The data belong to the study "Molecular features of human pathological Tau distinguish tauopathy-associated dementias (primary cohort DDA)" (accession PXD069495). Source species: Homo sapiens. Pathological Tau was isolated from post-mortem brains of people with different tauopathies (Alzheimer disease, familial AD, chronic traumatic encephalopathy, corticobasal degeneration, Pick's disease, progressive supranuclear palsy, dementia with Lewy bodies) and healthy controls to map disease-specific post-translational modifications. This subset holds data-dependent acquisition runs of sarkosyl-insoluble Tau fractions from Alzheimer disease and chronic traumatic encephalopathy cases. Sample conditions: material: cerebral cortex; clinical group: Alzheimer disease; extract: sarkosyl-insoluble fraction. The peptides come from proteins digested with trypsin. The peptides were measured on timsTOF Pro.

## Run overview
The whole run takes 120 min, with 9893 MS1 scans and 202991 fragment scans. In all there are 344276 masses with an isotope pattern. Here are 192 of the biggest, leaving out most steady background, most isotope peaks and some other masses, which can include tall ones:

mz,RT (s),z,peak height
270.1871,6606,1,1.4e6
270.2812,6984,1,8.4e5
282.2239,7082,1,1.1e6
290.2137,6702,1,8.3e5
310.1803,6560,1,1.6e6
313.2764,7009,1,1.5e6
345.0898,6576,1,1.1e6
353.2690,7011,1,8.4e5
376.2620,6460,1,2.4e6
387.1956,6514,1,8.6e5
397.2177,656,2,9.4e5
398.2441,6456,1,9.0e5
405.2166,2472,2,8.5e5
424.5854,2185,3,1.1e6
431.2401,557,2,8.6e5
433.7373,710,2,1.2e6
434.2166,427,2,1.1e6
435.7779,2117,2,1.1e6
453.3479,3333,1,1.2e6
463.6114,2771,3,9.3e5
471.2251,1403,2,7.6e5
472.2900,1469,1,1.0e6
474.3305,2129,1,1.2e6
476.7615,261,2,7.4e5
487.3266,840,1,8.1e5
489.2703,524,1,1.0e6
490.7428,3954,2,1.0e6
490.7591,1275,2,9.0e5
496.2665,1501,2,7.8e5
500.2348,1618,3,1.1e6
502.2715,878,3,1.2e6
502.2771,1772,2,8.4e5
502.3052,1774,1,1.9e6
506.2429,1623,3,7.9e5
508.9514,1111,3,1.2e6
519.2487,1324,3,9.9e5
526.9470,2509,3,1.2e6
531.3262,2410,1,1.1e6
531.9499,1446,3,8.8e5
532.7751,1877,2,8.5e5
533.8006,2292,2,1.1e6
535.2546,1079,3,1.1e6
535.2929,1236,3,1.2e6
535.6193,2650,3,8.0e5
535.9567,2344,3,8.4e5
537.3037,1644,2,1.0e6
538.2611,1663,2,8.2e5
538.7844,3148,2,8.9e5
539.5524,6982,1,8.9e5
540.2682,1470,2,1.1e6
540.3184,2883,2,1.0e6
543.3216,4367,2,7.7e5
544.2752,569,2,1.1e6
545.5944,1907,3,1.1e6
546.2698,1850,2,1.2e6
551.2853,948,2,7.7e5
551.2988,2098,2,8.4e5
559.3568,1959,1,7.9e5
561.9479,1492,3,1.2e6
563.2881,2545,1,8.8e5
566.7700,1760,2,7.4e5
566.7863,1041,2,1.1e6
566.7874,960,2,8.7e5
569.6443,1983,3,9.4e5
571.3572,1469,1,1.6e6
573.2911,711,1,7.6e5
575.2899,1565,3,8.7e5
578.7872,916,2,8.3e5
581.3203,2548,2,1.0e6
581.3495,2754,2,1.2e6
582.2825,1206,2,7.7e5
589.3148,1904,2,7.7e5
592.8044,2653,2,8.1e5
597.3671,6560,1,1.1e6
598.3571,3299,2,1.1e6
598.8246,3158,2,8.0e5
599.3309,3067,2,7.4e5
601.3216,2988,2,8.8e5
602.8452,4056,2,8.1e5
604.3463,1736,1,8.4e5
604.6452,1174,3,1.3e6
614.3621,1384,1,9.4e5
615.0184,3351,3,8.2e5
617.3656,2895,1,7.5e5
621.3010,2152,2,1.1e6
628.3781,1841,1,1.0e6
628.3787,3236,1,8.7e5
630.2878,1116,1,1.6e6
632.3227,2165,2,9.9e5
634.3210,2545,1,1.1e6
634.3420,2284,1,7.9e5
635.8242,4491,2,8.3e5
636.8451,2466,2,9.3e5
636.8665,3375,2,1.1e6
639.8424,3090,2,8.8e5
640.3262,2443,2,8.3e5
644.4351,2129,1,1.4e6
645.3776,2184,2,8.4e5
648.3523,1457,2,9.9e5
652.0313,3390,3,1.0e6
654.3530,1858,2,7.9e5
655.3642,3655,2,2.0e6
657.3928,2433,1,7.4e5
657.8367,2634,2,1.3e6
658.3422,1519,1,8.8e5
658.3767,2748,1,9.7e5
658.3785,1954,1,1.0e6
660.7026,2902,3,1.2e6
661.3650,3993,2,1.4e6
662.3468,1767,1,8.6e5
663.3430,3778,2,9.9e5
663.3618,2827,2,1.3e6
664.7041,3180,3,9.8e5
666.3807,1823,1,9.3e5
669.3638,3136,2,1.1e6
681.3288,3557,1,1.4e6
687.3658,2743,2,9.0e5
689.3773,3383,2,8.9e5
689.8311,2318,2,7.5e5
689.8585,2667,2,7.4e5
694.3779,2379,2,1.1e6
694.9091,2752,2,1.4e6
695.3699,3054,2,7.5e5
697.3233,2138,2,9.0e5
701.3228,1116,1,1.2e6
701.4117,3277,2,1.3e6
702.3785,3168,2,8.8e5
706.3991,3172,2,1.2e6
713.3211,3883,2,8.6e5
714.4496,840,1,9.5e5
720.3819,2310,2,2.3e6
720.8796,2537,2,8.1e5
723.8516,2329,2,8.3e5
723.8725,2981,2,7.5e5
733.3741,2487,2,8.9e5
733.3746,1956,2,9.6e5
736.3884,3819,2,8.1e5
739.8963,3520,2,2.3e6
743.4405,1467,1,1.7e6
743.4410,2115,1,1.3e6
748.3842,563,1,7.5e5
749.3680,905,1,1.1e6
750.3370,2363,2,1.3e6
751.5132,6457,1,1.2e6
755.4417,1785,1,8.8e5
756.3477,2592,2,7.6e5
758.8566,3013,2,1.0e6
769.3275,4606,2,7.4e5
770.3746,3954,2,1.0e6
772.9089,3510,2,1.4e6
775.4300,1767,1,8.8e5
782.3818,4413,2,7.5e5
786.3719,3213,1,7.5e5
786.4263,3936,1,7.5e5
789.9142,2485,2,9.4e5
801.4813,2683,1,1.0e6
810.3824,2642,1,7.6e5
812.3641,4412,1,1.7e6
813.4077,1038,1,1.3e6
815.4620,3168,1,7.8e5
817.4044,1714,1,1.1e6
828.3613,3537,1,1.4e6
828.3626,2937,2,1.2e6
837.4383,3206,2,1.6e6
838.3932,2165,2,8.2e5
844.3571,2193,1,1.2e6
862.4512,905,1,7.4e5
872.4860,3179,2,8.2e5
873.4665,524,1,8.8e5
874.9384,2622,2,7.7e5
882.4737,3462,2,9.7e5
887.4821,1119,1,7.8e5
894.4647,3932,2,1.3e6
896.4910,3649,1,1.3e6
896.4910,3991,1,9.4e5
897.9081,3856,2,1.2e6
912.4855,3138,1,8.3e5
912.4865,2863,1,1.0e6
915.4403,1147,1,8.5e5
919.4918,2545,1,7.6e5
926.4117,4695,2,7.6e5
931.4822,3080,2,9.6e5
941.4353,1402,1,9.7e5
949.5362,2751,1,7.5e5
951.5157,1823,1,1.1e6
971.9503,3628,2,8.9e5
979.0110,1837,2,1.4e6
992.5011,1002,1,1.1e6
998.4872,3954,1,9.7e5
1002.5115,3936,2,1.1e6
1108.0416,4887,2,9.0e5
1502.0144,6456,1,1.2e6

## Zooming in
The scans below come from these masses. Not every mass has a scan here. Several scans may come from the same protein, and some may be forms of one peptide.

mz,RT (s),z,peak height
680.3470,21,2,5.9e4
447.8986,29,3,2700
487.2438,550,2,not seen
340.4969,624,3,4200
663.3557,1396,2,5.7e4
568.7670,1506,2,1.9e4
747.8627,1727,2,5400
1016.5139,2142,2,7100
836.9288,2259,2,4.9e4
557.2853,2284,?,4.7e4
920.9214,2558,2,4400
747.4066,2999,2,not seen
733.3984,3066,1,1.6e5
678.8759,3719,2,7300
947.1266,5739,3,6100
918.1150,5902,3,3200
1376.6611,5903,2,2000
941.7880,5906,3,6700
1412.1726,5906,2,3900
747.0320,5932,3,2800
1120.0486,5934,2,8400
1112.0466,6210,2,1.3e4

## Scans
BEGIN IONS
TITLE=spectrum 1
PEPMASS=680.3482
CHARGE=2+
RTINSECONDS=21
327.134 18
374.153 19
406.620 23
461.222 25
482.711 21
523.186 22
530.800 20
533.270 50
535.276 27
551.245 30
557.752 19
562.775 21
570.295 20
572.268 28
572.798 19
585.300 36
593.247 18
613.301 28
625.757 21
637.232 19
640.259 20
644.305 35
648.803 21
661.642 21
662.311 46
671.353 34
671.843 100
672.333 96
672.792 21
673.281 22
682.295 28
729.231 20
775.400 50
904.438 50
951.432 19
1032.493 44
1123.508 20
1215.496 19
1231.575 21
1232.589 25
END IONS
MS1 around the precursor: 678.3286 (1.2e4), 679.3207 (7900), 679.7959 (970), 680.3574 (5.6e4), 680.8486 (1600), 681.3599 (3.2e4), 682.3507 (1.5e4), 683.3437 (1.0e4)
Assignments:
533.270	y4
572.268	y9-NH3²⁺
585.300	b5
644.305	y5-H2O
662.311	y5
671.843	prec-NH3²⁺
775.400	y6
904.438	y7
1032.493	y8
Top hit: KAQQELEEQTR
Estimated confidence: firm
Source protein: Moesin (MSN, P26038)

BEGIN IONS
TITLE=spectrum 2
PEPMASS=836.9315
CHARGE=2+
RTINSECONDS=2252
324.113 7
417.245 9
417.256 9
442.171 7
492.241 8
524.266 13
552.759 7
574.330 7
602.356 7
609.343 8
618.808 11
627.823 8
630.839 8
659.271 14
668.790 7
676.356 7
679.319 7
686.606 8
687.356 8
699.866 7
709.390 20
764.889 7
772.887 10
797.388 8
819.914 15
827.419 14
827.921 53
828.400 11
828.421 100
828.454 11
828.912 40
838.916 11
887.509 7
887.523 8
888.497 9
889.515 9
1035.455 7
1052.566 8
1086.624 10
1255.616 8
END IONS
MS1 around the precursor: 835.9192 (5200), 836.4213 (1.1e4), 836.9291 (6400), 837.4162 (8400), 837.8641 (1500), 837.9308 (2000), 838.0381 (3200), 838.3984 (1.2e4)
Assignments:
574.330	y5
699.866	y13-NH3²⁺
772.887	y14²⁺
827.921	prec-H2O²⁺
828.421	prec-NH3²⁺
887.509	y8
1086.624	y10
Top hit: QEAEEAKEALLQASR
Estimated confidence: good
Source protein: Moesin (MSN, P26038)

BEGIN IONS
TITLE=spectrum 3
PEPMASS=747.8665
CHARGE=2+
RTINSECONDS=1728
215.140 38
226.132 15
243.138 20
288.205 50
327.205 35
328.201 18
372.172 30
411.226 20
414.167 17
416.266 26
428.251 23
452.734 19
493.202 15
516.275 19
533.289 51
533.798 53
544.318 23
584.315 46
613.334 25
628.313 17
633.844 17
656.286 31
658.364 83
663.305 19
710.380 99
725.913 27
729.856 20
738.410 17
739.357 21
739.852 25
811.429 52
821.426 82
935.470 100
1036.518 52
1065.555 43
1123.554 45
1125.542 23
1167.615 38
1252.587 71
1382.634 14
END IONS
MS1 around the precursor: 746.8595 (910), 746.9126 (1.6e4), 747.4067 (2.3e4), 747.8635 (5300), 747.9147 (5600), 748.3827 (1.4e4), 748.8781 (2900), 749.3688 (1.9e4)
Assignments:
215.140	a2
243.138	b2
288.205	y2
372.172	b3
416.266	y3
493.202	internal-TNYN
544.318	y4
656.286	b6-H2O
658.364	y5
739.357	prec-NH3²⁺
739.852	prec-NH3²⁺ isotope
821.426	y6
935.470	y7
1036.518	y8
1123.554	y9
1252.587	y10
Top hit: LEESTNYNQQLR
Estimated confidence: firm
Source protein: Girdin (CCDC88A, Q3V6T2)

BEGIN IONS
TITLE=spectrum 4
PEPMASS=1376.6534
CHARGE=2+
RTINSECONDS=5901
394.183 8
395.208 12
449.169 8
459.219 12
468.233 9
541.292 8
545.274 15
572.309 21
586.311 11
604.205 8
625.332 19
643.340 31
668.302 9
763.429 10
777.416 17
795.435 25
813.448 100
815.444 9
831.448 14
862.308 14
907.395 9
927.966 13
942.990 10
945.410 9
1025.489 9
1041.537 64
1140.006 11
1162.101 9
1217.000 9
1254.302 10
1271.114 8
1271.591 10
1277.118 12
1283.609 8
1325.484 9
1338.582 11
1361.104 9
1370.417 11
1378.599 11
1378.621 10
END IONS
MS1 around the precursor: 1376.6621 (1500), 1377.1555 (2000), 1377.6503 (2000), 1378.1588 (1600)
Assignments:
395.208	y3
572.309	b6
625.332	b7-H2O
643.340	b7
795.435	b9-H2O
813.448	b9
907.395	y7
1041.537	b11
1283.609	y23²⁺
Top hit: VSTGVQAGIPMPC(+71.04)FTTALSFYDGYR
Estimated confidence: good
Source protein: 6-phosphogluconate dehydrogenase, decarboxylating (PGD, P52209)

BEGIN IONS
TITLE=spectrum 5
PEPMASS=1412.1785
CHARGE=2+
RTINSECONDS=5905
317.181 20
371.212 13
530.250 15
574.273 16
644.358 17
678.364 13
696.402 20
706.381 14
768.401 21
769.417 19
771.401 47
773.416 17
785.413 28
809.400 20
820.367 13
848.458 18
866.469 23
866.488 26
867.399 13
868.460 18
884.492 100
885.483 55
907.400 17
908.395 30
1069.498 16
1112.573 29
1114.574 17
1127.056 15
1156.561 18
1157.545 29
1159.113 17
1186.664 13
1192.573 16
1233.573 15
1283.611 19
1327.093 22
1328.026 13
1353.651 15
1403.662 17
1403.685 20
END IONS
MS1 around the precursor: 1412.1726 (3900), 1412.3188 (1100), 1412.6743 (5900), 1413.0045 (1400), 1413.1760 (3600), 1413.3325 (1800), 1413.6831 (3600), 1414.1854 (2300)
Compared with scan 4, the neutral mass is about 71.05 Da heavier. Recurring here: scan 4's y7 and y23²⁺. Shifted by that mass: that scan's b9 to 884.492 (b10 here), b11 to 1112.573 (b12 here).
Assignments:
771.401	b9
820.367	y6
866.469	b10-H2O
884.492	b10
907.400	y7
1112.573	b12
1192.573	y10
1283.611	y23²⁺
1403.662	prec-NH3²⁺
Top hit: AVSTGVQAGIPMPC(+71.04)FTTALSFYDGYR
Estimated confidence: good
Source protein: 6-phosphogluconate dehydrogenase, decarboxylating (PGD, P52209)

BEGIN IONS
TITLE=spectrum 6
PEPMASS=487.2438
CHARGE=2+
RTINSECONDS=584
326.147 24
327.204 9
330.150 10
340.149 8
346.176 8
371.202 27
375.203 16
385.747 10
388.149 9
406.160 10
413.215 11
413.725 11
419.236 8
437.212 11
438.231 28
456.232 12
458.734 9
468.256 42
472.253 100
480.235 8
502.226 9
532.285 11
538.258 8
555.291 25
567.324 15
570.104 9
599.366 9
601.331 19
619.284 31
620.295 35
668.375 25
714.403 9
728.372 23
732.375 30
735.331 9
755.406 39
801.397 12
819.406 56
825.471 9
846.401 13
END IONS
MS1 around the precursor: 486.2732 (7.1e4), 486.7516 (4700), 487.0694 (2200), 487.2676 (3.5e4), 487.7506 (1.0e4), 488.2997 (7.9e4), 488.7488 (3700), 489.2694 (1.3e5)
Assignments:
326.147	internal-PGGN
375.203	y4
458.734	y9²⁺
472.253	y5
555.291	y6-CH4SO
619.284	y6
668.375	y7-CH4SO
732.375	y7
755.406	y8-CH4SO
801.397	y8-H2O
819.406	y8
Top hit: GPSLM(+15.99)PGGNK
Estimated confidence: firm
Source protein: 6-phosphogluconate dehydrogenase, decarboxylating (PGD, P52209)

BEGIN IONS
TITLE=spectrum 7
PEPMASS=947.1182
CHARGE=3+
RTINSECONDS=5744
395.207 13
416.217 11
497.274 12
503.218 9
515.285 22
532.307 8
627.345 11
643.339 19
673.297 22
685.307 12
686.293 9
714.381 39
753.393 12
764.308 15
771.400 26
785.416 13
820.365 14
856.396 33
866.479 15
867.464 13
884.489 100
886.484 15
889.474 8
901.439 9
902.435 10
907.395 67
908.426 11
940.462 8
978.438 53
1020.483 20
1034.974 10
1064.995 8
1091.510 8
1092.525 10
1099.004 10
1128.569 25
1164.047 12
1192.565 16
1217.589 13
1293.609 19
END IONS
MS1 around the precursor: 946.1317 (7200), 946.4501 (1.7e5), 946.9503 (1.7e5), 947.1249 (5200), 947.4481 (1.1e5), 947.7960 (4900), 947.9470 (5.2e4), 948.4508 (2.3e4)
Against scan 5, the neutral mass is about 15.99 Da heavier. Recurring here: scan 5's b9, b10, y6, y7 and y10. Shifted by that mass: that scan's b12 to 1128.569.
Assignments:
395.207	y3
416.217	b5
497.274	b6-H2O
515.285	b6
643.339	b7
673.297	y5
714.381	b8
753.393	b9-H2O
764.308	internal-PM(+15.99)PC(+71.04)FT
771.400	b9
820.365	y6
856.396	y14²⁺
866.479	b10-H2O
867.464	b10-NH3
884.489	b10
907.395	y7
978.438	y16²⁺
1020.483	y8
1034.974	y17²⁺
1091.510	y9
1099.004	y19²⁺
1128.569	b12
1192.565	y10
1293.609	y11
Top hit: AVSTGVQAGIPM(+15.99)PC(+71.04)FTTALSFYDGYR
Estimated confidence: firm
Source protein: 6-phosphogluconate dehydrogenase, decarboxylating (PGD, P52209)

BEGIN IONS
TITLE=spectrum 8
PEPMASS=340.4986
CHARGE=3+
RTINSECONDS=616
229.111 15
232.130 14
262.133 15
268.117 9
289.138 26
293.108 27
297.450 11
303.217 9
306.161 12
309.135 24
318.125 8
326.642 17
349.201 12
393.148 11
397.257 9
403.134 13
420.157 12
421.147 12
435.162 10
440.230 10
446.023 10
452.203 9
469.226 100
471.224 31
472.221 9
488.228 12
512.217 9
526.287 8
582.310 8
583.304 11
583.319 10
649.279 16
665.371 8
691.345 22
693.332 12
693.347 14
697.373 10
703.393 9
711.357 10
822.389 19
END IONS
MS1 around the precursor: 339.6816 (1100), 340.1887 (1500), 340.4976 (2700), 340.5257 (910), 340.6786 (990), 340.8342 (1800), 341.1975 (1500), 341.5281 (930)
Assignments:
289.138	y2-NH3
306.161	y2
309.135	b3
421.147	b4-NH3
452.203	y3-NH3
469.226	y3
582.310	y4
693.347	y5-H2O
711.357	y5
Top hit: GNHELYMR
Estimated confidence: firm
Source protein: Moesin (MSN, P26038) (or a close relative)

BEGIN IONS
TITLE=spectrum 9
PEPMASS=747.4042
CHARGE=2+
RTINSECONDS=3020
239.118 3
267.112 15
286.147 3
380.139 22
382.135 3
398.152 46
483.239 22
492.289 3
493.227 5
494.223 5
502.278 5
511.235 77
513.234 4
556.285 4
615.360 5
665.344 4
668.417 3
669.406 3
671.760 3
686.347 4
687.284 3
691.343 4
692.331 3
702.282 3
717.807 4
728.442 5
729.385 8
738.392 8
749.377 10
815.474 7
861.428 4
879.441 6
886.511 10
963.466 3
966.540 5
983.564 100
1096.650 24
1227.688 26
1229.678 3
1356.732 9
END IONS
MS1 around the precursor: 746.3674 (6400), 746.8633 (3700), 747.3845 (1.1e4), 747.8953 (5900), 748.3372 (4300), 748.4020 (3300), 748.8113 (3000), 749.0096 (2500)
Assignments:
267.112	b2
380.139	b3-H2O
398.152	b3
483.239	a4
492.289	y9²⁺
493.227	b4-H2O
502.278	y4
511.235	b4
615.360	y5
728.442	y6
738.392	prec-H2O²⁺
815.474	y7
861.428	b8-H2O
879.441	b8
886.511	y8
966.540	y9-NH3
983.564	y9
1096.650	y10
1227.688	y11
1356.732	y12
Top hit: HEMLPASLIQAQR
Estimated confidence: firm
Source protein: 6-phosphogluconate dehydrogenase, decarboxylating (PGD, P52209)

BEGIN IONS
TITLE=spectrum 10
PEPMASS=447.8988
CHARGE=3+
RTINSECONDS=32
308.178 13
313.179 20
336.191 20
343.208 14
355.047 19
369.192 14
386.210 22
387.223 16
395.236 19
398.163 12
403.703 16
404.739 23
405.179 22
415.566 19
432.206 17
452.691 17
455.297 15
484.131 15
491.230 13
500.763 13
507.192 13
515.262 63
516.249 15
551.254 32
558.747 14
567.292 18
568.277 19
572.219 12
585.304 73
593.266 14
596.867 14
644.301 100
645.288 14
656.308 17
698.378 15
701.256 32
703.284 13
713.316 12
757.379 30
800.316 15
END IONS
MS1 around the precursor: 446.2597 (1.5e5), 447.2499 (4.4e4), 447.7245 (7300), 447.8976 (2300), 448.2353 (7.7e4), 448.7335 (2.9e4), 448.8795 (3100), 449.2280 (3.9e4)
Assignments:
369.192	y3-NH3
386.210	y3
515.262	y4
567.292	b5-H2O
568.277	b5-NH3
585.304	b5
644.301	y5
698.378	b6
757.379	y6
Top hit: KAQQELEEQT(-18.01)R
Estimated confidence: speculative
Source protein: Moesin (MSN, P26038), if the peptide is right

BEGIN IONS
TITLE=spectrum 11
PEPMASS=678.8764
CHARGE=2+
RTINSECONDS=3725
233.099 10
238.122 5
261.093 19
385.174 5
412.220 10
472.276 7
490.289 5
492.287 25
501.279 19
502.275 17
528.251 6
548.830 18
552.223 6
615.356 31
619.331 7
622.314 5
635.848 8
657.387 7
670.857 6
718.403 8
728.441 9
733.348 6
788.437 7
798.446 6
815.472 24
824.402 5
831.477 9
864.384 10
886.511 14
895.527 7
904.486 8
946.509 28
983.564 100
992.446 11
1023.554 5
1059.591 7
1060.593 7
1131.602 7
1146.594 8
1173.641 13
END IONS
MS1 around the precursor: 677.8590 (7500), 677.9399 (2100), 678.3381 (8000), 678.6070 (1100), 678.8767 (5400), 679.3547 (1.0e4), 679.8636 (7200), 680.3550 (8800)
Against scan 9, the neutral mass is about 137.06 Da lighter. The peaks in common include that scan's y4, y5, y6, y7, y8, y9 and y9²⁺. Moved by the same mass: scan 9's b3 to 261.093 (b2 here).
Assignments:
233.099	a2
261.093	b2
492.287	y9²⁺
502.275	y4
548.830	y10²⁺
615.356	y5
728.441	y6
798.446	y7-NH3
815.472	y7
886.511	y8
983.564	y9
Top hit: EMLPASLIQAQR
Estimated confidence: firm
Source protein: 6-phosphogluconate dehydrogenase, decarboxylating (PGD, P52209)

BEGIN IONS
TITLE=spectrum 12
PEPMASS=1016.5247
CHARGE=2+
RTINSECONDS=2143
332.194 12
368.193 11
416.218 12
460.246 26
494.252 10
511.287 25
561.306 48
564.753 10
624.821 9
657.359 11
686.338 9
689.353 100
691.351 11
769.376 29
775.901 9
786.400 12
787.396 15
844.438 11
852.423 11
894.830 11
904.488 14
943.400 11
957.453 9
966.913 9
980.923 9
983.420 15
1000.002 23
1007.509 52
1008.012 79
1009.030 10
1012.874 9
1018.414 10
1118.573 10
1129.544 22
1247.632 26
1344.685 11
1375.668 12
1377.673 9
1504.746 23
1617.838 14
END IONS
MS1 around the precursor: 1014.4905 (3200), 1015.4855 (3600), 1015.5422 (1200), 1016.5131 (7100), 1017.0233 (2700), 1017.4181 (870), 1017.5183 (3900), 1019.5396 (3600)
Assignments:
332.194	y3
416.218	b4
460.246	y4
494.252	y9-NH3²⁺
511.287	b5-H2O
561.306	y5
657.359	b6
689.353	y6
769.376	b7-NH3
786.400	b7
852.423	y15²⁺
1007.509	prec-H2O²⁺
1008.012	prec-NH3²⁺
1118.573	y10
1129.544	b10
1375.668	y12
Top hit: QTVSLQEQNTTLQTQNAK
Estimated confidence: firm
Source protein: Girdin (CCDC88A, Q3V6T2)

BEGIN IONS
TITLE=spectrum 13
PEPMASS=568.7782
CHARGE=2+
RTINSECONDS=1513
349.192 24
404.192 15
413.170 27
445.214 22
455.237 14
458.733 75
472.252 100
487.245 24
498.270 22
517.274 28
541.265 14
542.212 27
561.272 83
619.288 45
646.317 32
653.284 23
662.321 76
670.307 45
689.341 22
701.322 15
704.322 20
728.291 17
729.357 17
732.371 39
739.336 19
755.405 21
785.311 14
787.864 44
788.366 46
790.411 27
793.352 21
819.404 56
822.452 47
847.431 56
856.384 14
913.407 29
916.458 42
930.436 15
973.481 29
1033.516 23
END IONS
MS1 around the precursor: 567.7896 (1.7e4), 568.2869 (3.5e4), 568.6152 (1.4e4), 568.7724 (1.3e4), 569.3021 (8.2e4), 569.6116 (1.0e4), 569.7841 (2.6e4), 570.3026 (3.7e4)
Relative to scan 6, the neutral mass is about 163.07 Da heavier. The peaks in common include that scan's y5, y6, y7, y8 and y9²⁺.
Assignments:
445.214	internal-PSLM(+15.99)
458.733	y9²⁺
472.252	y5
487.245	y10²⁺
619.288	y6
732.371	y7
755.405	y8-CH4SO
819.404	y8
916.458	y9
973.481	y10
Top hit: YGPSLM(+15.99)PGGNK
Estimated confidence: firm
Source protein: 6-phosphogluconate dehydrogenase, decarboxylating (PGD, P52209)
Likely interfering peptide: KPAEDEWGKTPDAMK, 3+, precursor 568.28. Ions: y3 349.192, b5 541.265, y5 561.272, y6 662.321, b6 670.307, y7 790.411, y8 847.431, b7 856.384, b8 913.407, y9 1033.516

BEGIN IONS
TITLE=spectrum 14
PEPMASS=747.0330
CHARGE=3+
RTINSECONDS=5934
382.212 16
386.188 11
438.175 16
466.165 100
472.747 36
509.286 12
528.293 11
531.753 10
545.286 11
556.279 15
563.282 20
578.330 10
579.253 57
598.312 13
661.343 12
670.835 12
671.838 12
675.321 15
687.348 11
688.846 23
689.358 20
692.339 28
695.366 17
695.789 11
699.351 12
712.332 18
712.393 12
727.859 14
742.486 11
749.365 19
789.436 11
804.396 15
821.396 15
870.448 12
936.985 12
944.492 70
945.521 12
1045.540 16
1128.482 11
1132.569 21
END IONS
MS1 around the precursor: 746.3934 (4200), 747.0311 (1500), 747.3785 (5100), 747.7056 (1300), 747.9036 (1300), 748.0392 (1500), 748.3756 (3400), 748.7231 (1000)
Assignments:
382.212	internal-LGNP
438.175	a3
466.165	b3
472.747	y8²⁺
545.286	y4-H2O
563.282	y4
579.253	b4
688.846	y12²⁺
692.339	b5
749.365	b6
944.492	y8
1045.540	y9
1132.569	y10
Top hit: (+42.01)-M(+15.99)EFLLGNPFSTPVGQC(+71.04)LEK
Estimated confidence: firm
Source protein: TOM1-like protein 2 (TOM1L2, Q6ZVM7)

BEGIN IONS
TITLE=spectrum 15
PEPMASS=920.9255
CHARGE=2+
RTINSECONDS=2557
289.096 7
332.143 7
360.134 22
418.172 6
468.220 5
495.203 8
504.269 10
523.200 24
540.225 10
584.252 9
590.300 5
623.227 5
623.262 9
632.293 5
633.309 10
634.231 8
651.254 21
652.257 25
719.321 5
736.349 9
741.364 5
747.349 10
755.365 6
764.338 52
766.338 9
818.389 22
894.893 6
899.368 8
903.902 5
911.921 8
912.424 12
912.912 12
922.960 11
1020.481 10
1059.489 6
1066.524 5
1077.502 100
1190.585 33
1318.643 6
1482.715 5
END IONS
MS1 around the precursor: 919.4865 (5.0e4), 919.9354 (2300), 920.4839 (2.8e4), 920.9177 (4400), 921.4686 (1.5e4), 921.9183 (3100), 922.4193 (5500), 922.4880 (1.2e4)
Assignments:
289.096	b3
360.134	b4
495.203	a5
504.269	y4
523.200	b5
623.262	a6
633.309	y5
634.231	b6-NH3
651.254	b6
736.349	a7
741.364	y13²⁺
747.349	y6
764.338	b7
818.389	y7
911.921	prec-H2O²⁺
912.424	prec-H2O²⁺ isotope
1020.481	y9
1059.489	y10-H2O
1077.502	y10
1190.585	y11
1318.643	y12
Top hit: C(+71.04)GGAYQIGTTANEDLEK
Estimated confidence: firm
Source protein: NBAS subunit of NRZ tethering complex (NBAS, A2RRP1)

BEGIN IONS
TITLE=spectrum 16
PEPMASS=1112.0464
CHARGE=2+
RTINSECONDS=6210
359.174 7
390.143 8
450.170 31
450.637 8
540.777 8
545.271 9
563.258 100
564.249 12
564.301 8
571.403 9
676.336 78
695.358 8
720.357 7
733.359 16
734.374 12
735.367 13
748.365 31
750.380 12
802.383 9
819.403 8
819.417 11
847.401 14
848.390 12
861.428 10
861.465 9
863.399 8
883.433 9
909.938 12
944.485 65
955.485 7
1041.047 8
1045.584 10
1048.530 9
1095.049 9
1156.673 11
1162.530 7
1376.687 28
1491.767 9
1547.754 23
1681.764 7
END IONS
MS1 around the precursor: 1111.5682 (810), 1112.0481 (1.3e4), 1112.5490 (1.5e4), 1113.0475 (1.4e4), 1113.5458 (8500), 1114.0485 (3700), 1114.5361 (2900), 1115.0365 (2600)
Against scan 14, the neutral mass is about 16.00 Da lighter. Recurring here: that scan's y8. Shifted by that mass: that scan's b3 to 450.170, b4 to 563.258, b5 to 676.336, b6 to 733.359.
Assignments:
359.174	internal-NPF
450.170	b3
545.271	y4-H2O
563.258	b4
676.336	b5
733.359	b6
748.365	y6
819.403	a7
847.401	b7
944.485	y8
1376.687	y12
1547.754	y14
Top hit: (+42.01)-MEFLLGNPFSTPVGQC(+71.04)LEK
Estimated confidence: good
Source protein: TOM1-like protein 2 (TOM1L2, Q6ZVM7)

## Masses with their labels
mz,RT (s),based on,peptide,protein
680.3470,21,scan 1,KAQQELEEQTR,MSN
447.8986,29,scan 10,KAQQELEEQT(-18.01)R (only a guess),"MSN, if the peptide is right"
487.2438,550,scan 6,GPSLM(+15.99)PGGNK,PGD
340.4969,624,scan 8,GNHELYMR,MSN (or a close relative)
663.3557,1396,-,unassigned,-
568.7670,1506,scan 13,YGPSLM(+15.99)PGGNK,PGD
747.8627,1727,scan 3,LEESTNYNQQLR,CCDC88A
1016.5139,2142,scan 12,QTVSLQEQNTTLQTQNAK,CCDC88A
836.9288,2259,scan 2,QEAEEAKEALLQASR,MSN
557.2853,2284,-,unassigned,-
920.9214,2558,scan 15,C(+71.04)GGAYQIGTTANEDLEK,NBAS
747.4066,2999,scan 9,HEMLPASLIQAQR,PGD
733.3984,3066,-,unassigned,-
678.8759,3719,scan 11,EMLPASLIQAQR,PGD
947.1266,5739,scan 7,AVSTGVQAGIPM(+15.99)PC(+71.04)FTTALSFYDGYR,PGD
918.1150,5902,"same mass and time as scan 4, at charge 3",VSTGVQAGIPMPC(+71.04)FTTALSFYDGYR,PGD
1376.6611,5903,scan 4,VSTGVQAGIPMPC(+71.04)FTTALSFYDGYR,PGD
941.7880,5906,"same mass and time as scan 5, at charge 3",AVSTGVQAGIPMPC(+71.04)FTTALSFYDGYR,PGD
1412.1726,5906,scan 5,AVSTGVQAGIPMPC(+71.04)FTTALSFYDGYR,PGD
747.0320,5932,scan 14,(+42.01)-M(+15.99)EFLLGNPFSTPVGQC(+71.04)LEK,TOM1L2
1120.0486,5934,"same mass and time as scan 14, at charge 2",(+42.01)-M(+15.99)EFLLGNPFSTPVGQC(+71.04)LEK,TOM1L2
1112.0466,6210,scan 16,(+42.01)-MEFLLGNPFSTPVGQC(+71.04)LEK,TOM1L2

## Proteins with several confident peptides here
- Scans 1, 2 and 8: 3 peptides of Moesin (MSN, P26038). These scans cover residues 286-293, 360-370 and 394-408 of its 577 residues. 1 of the peptides could also come from a close relative. Scan 10 may belong here too.
- Scans 3 and 12: 2 peptides of Girdin (CCDC88A, Q3V6T2). These scans cover residues 983-994 and 1089-1106 of its 1871 residues.
- Scans 4, 5, 6, 7, 9, 11 and 13: 6 peptides of 6-phosphogluconate dehydrogenase, decarboxylating (PGD, P52209). These scans cover residues 137-147 and 409-447 of its 483 residues.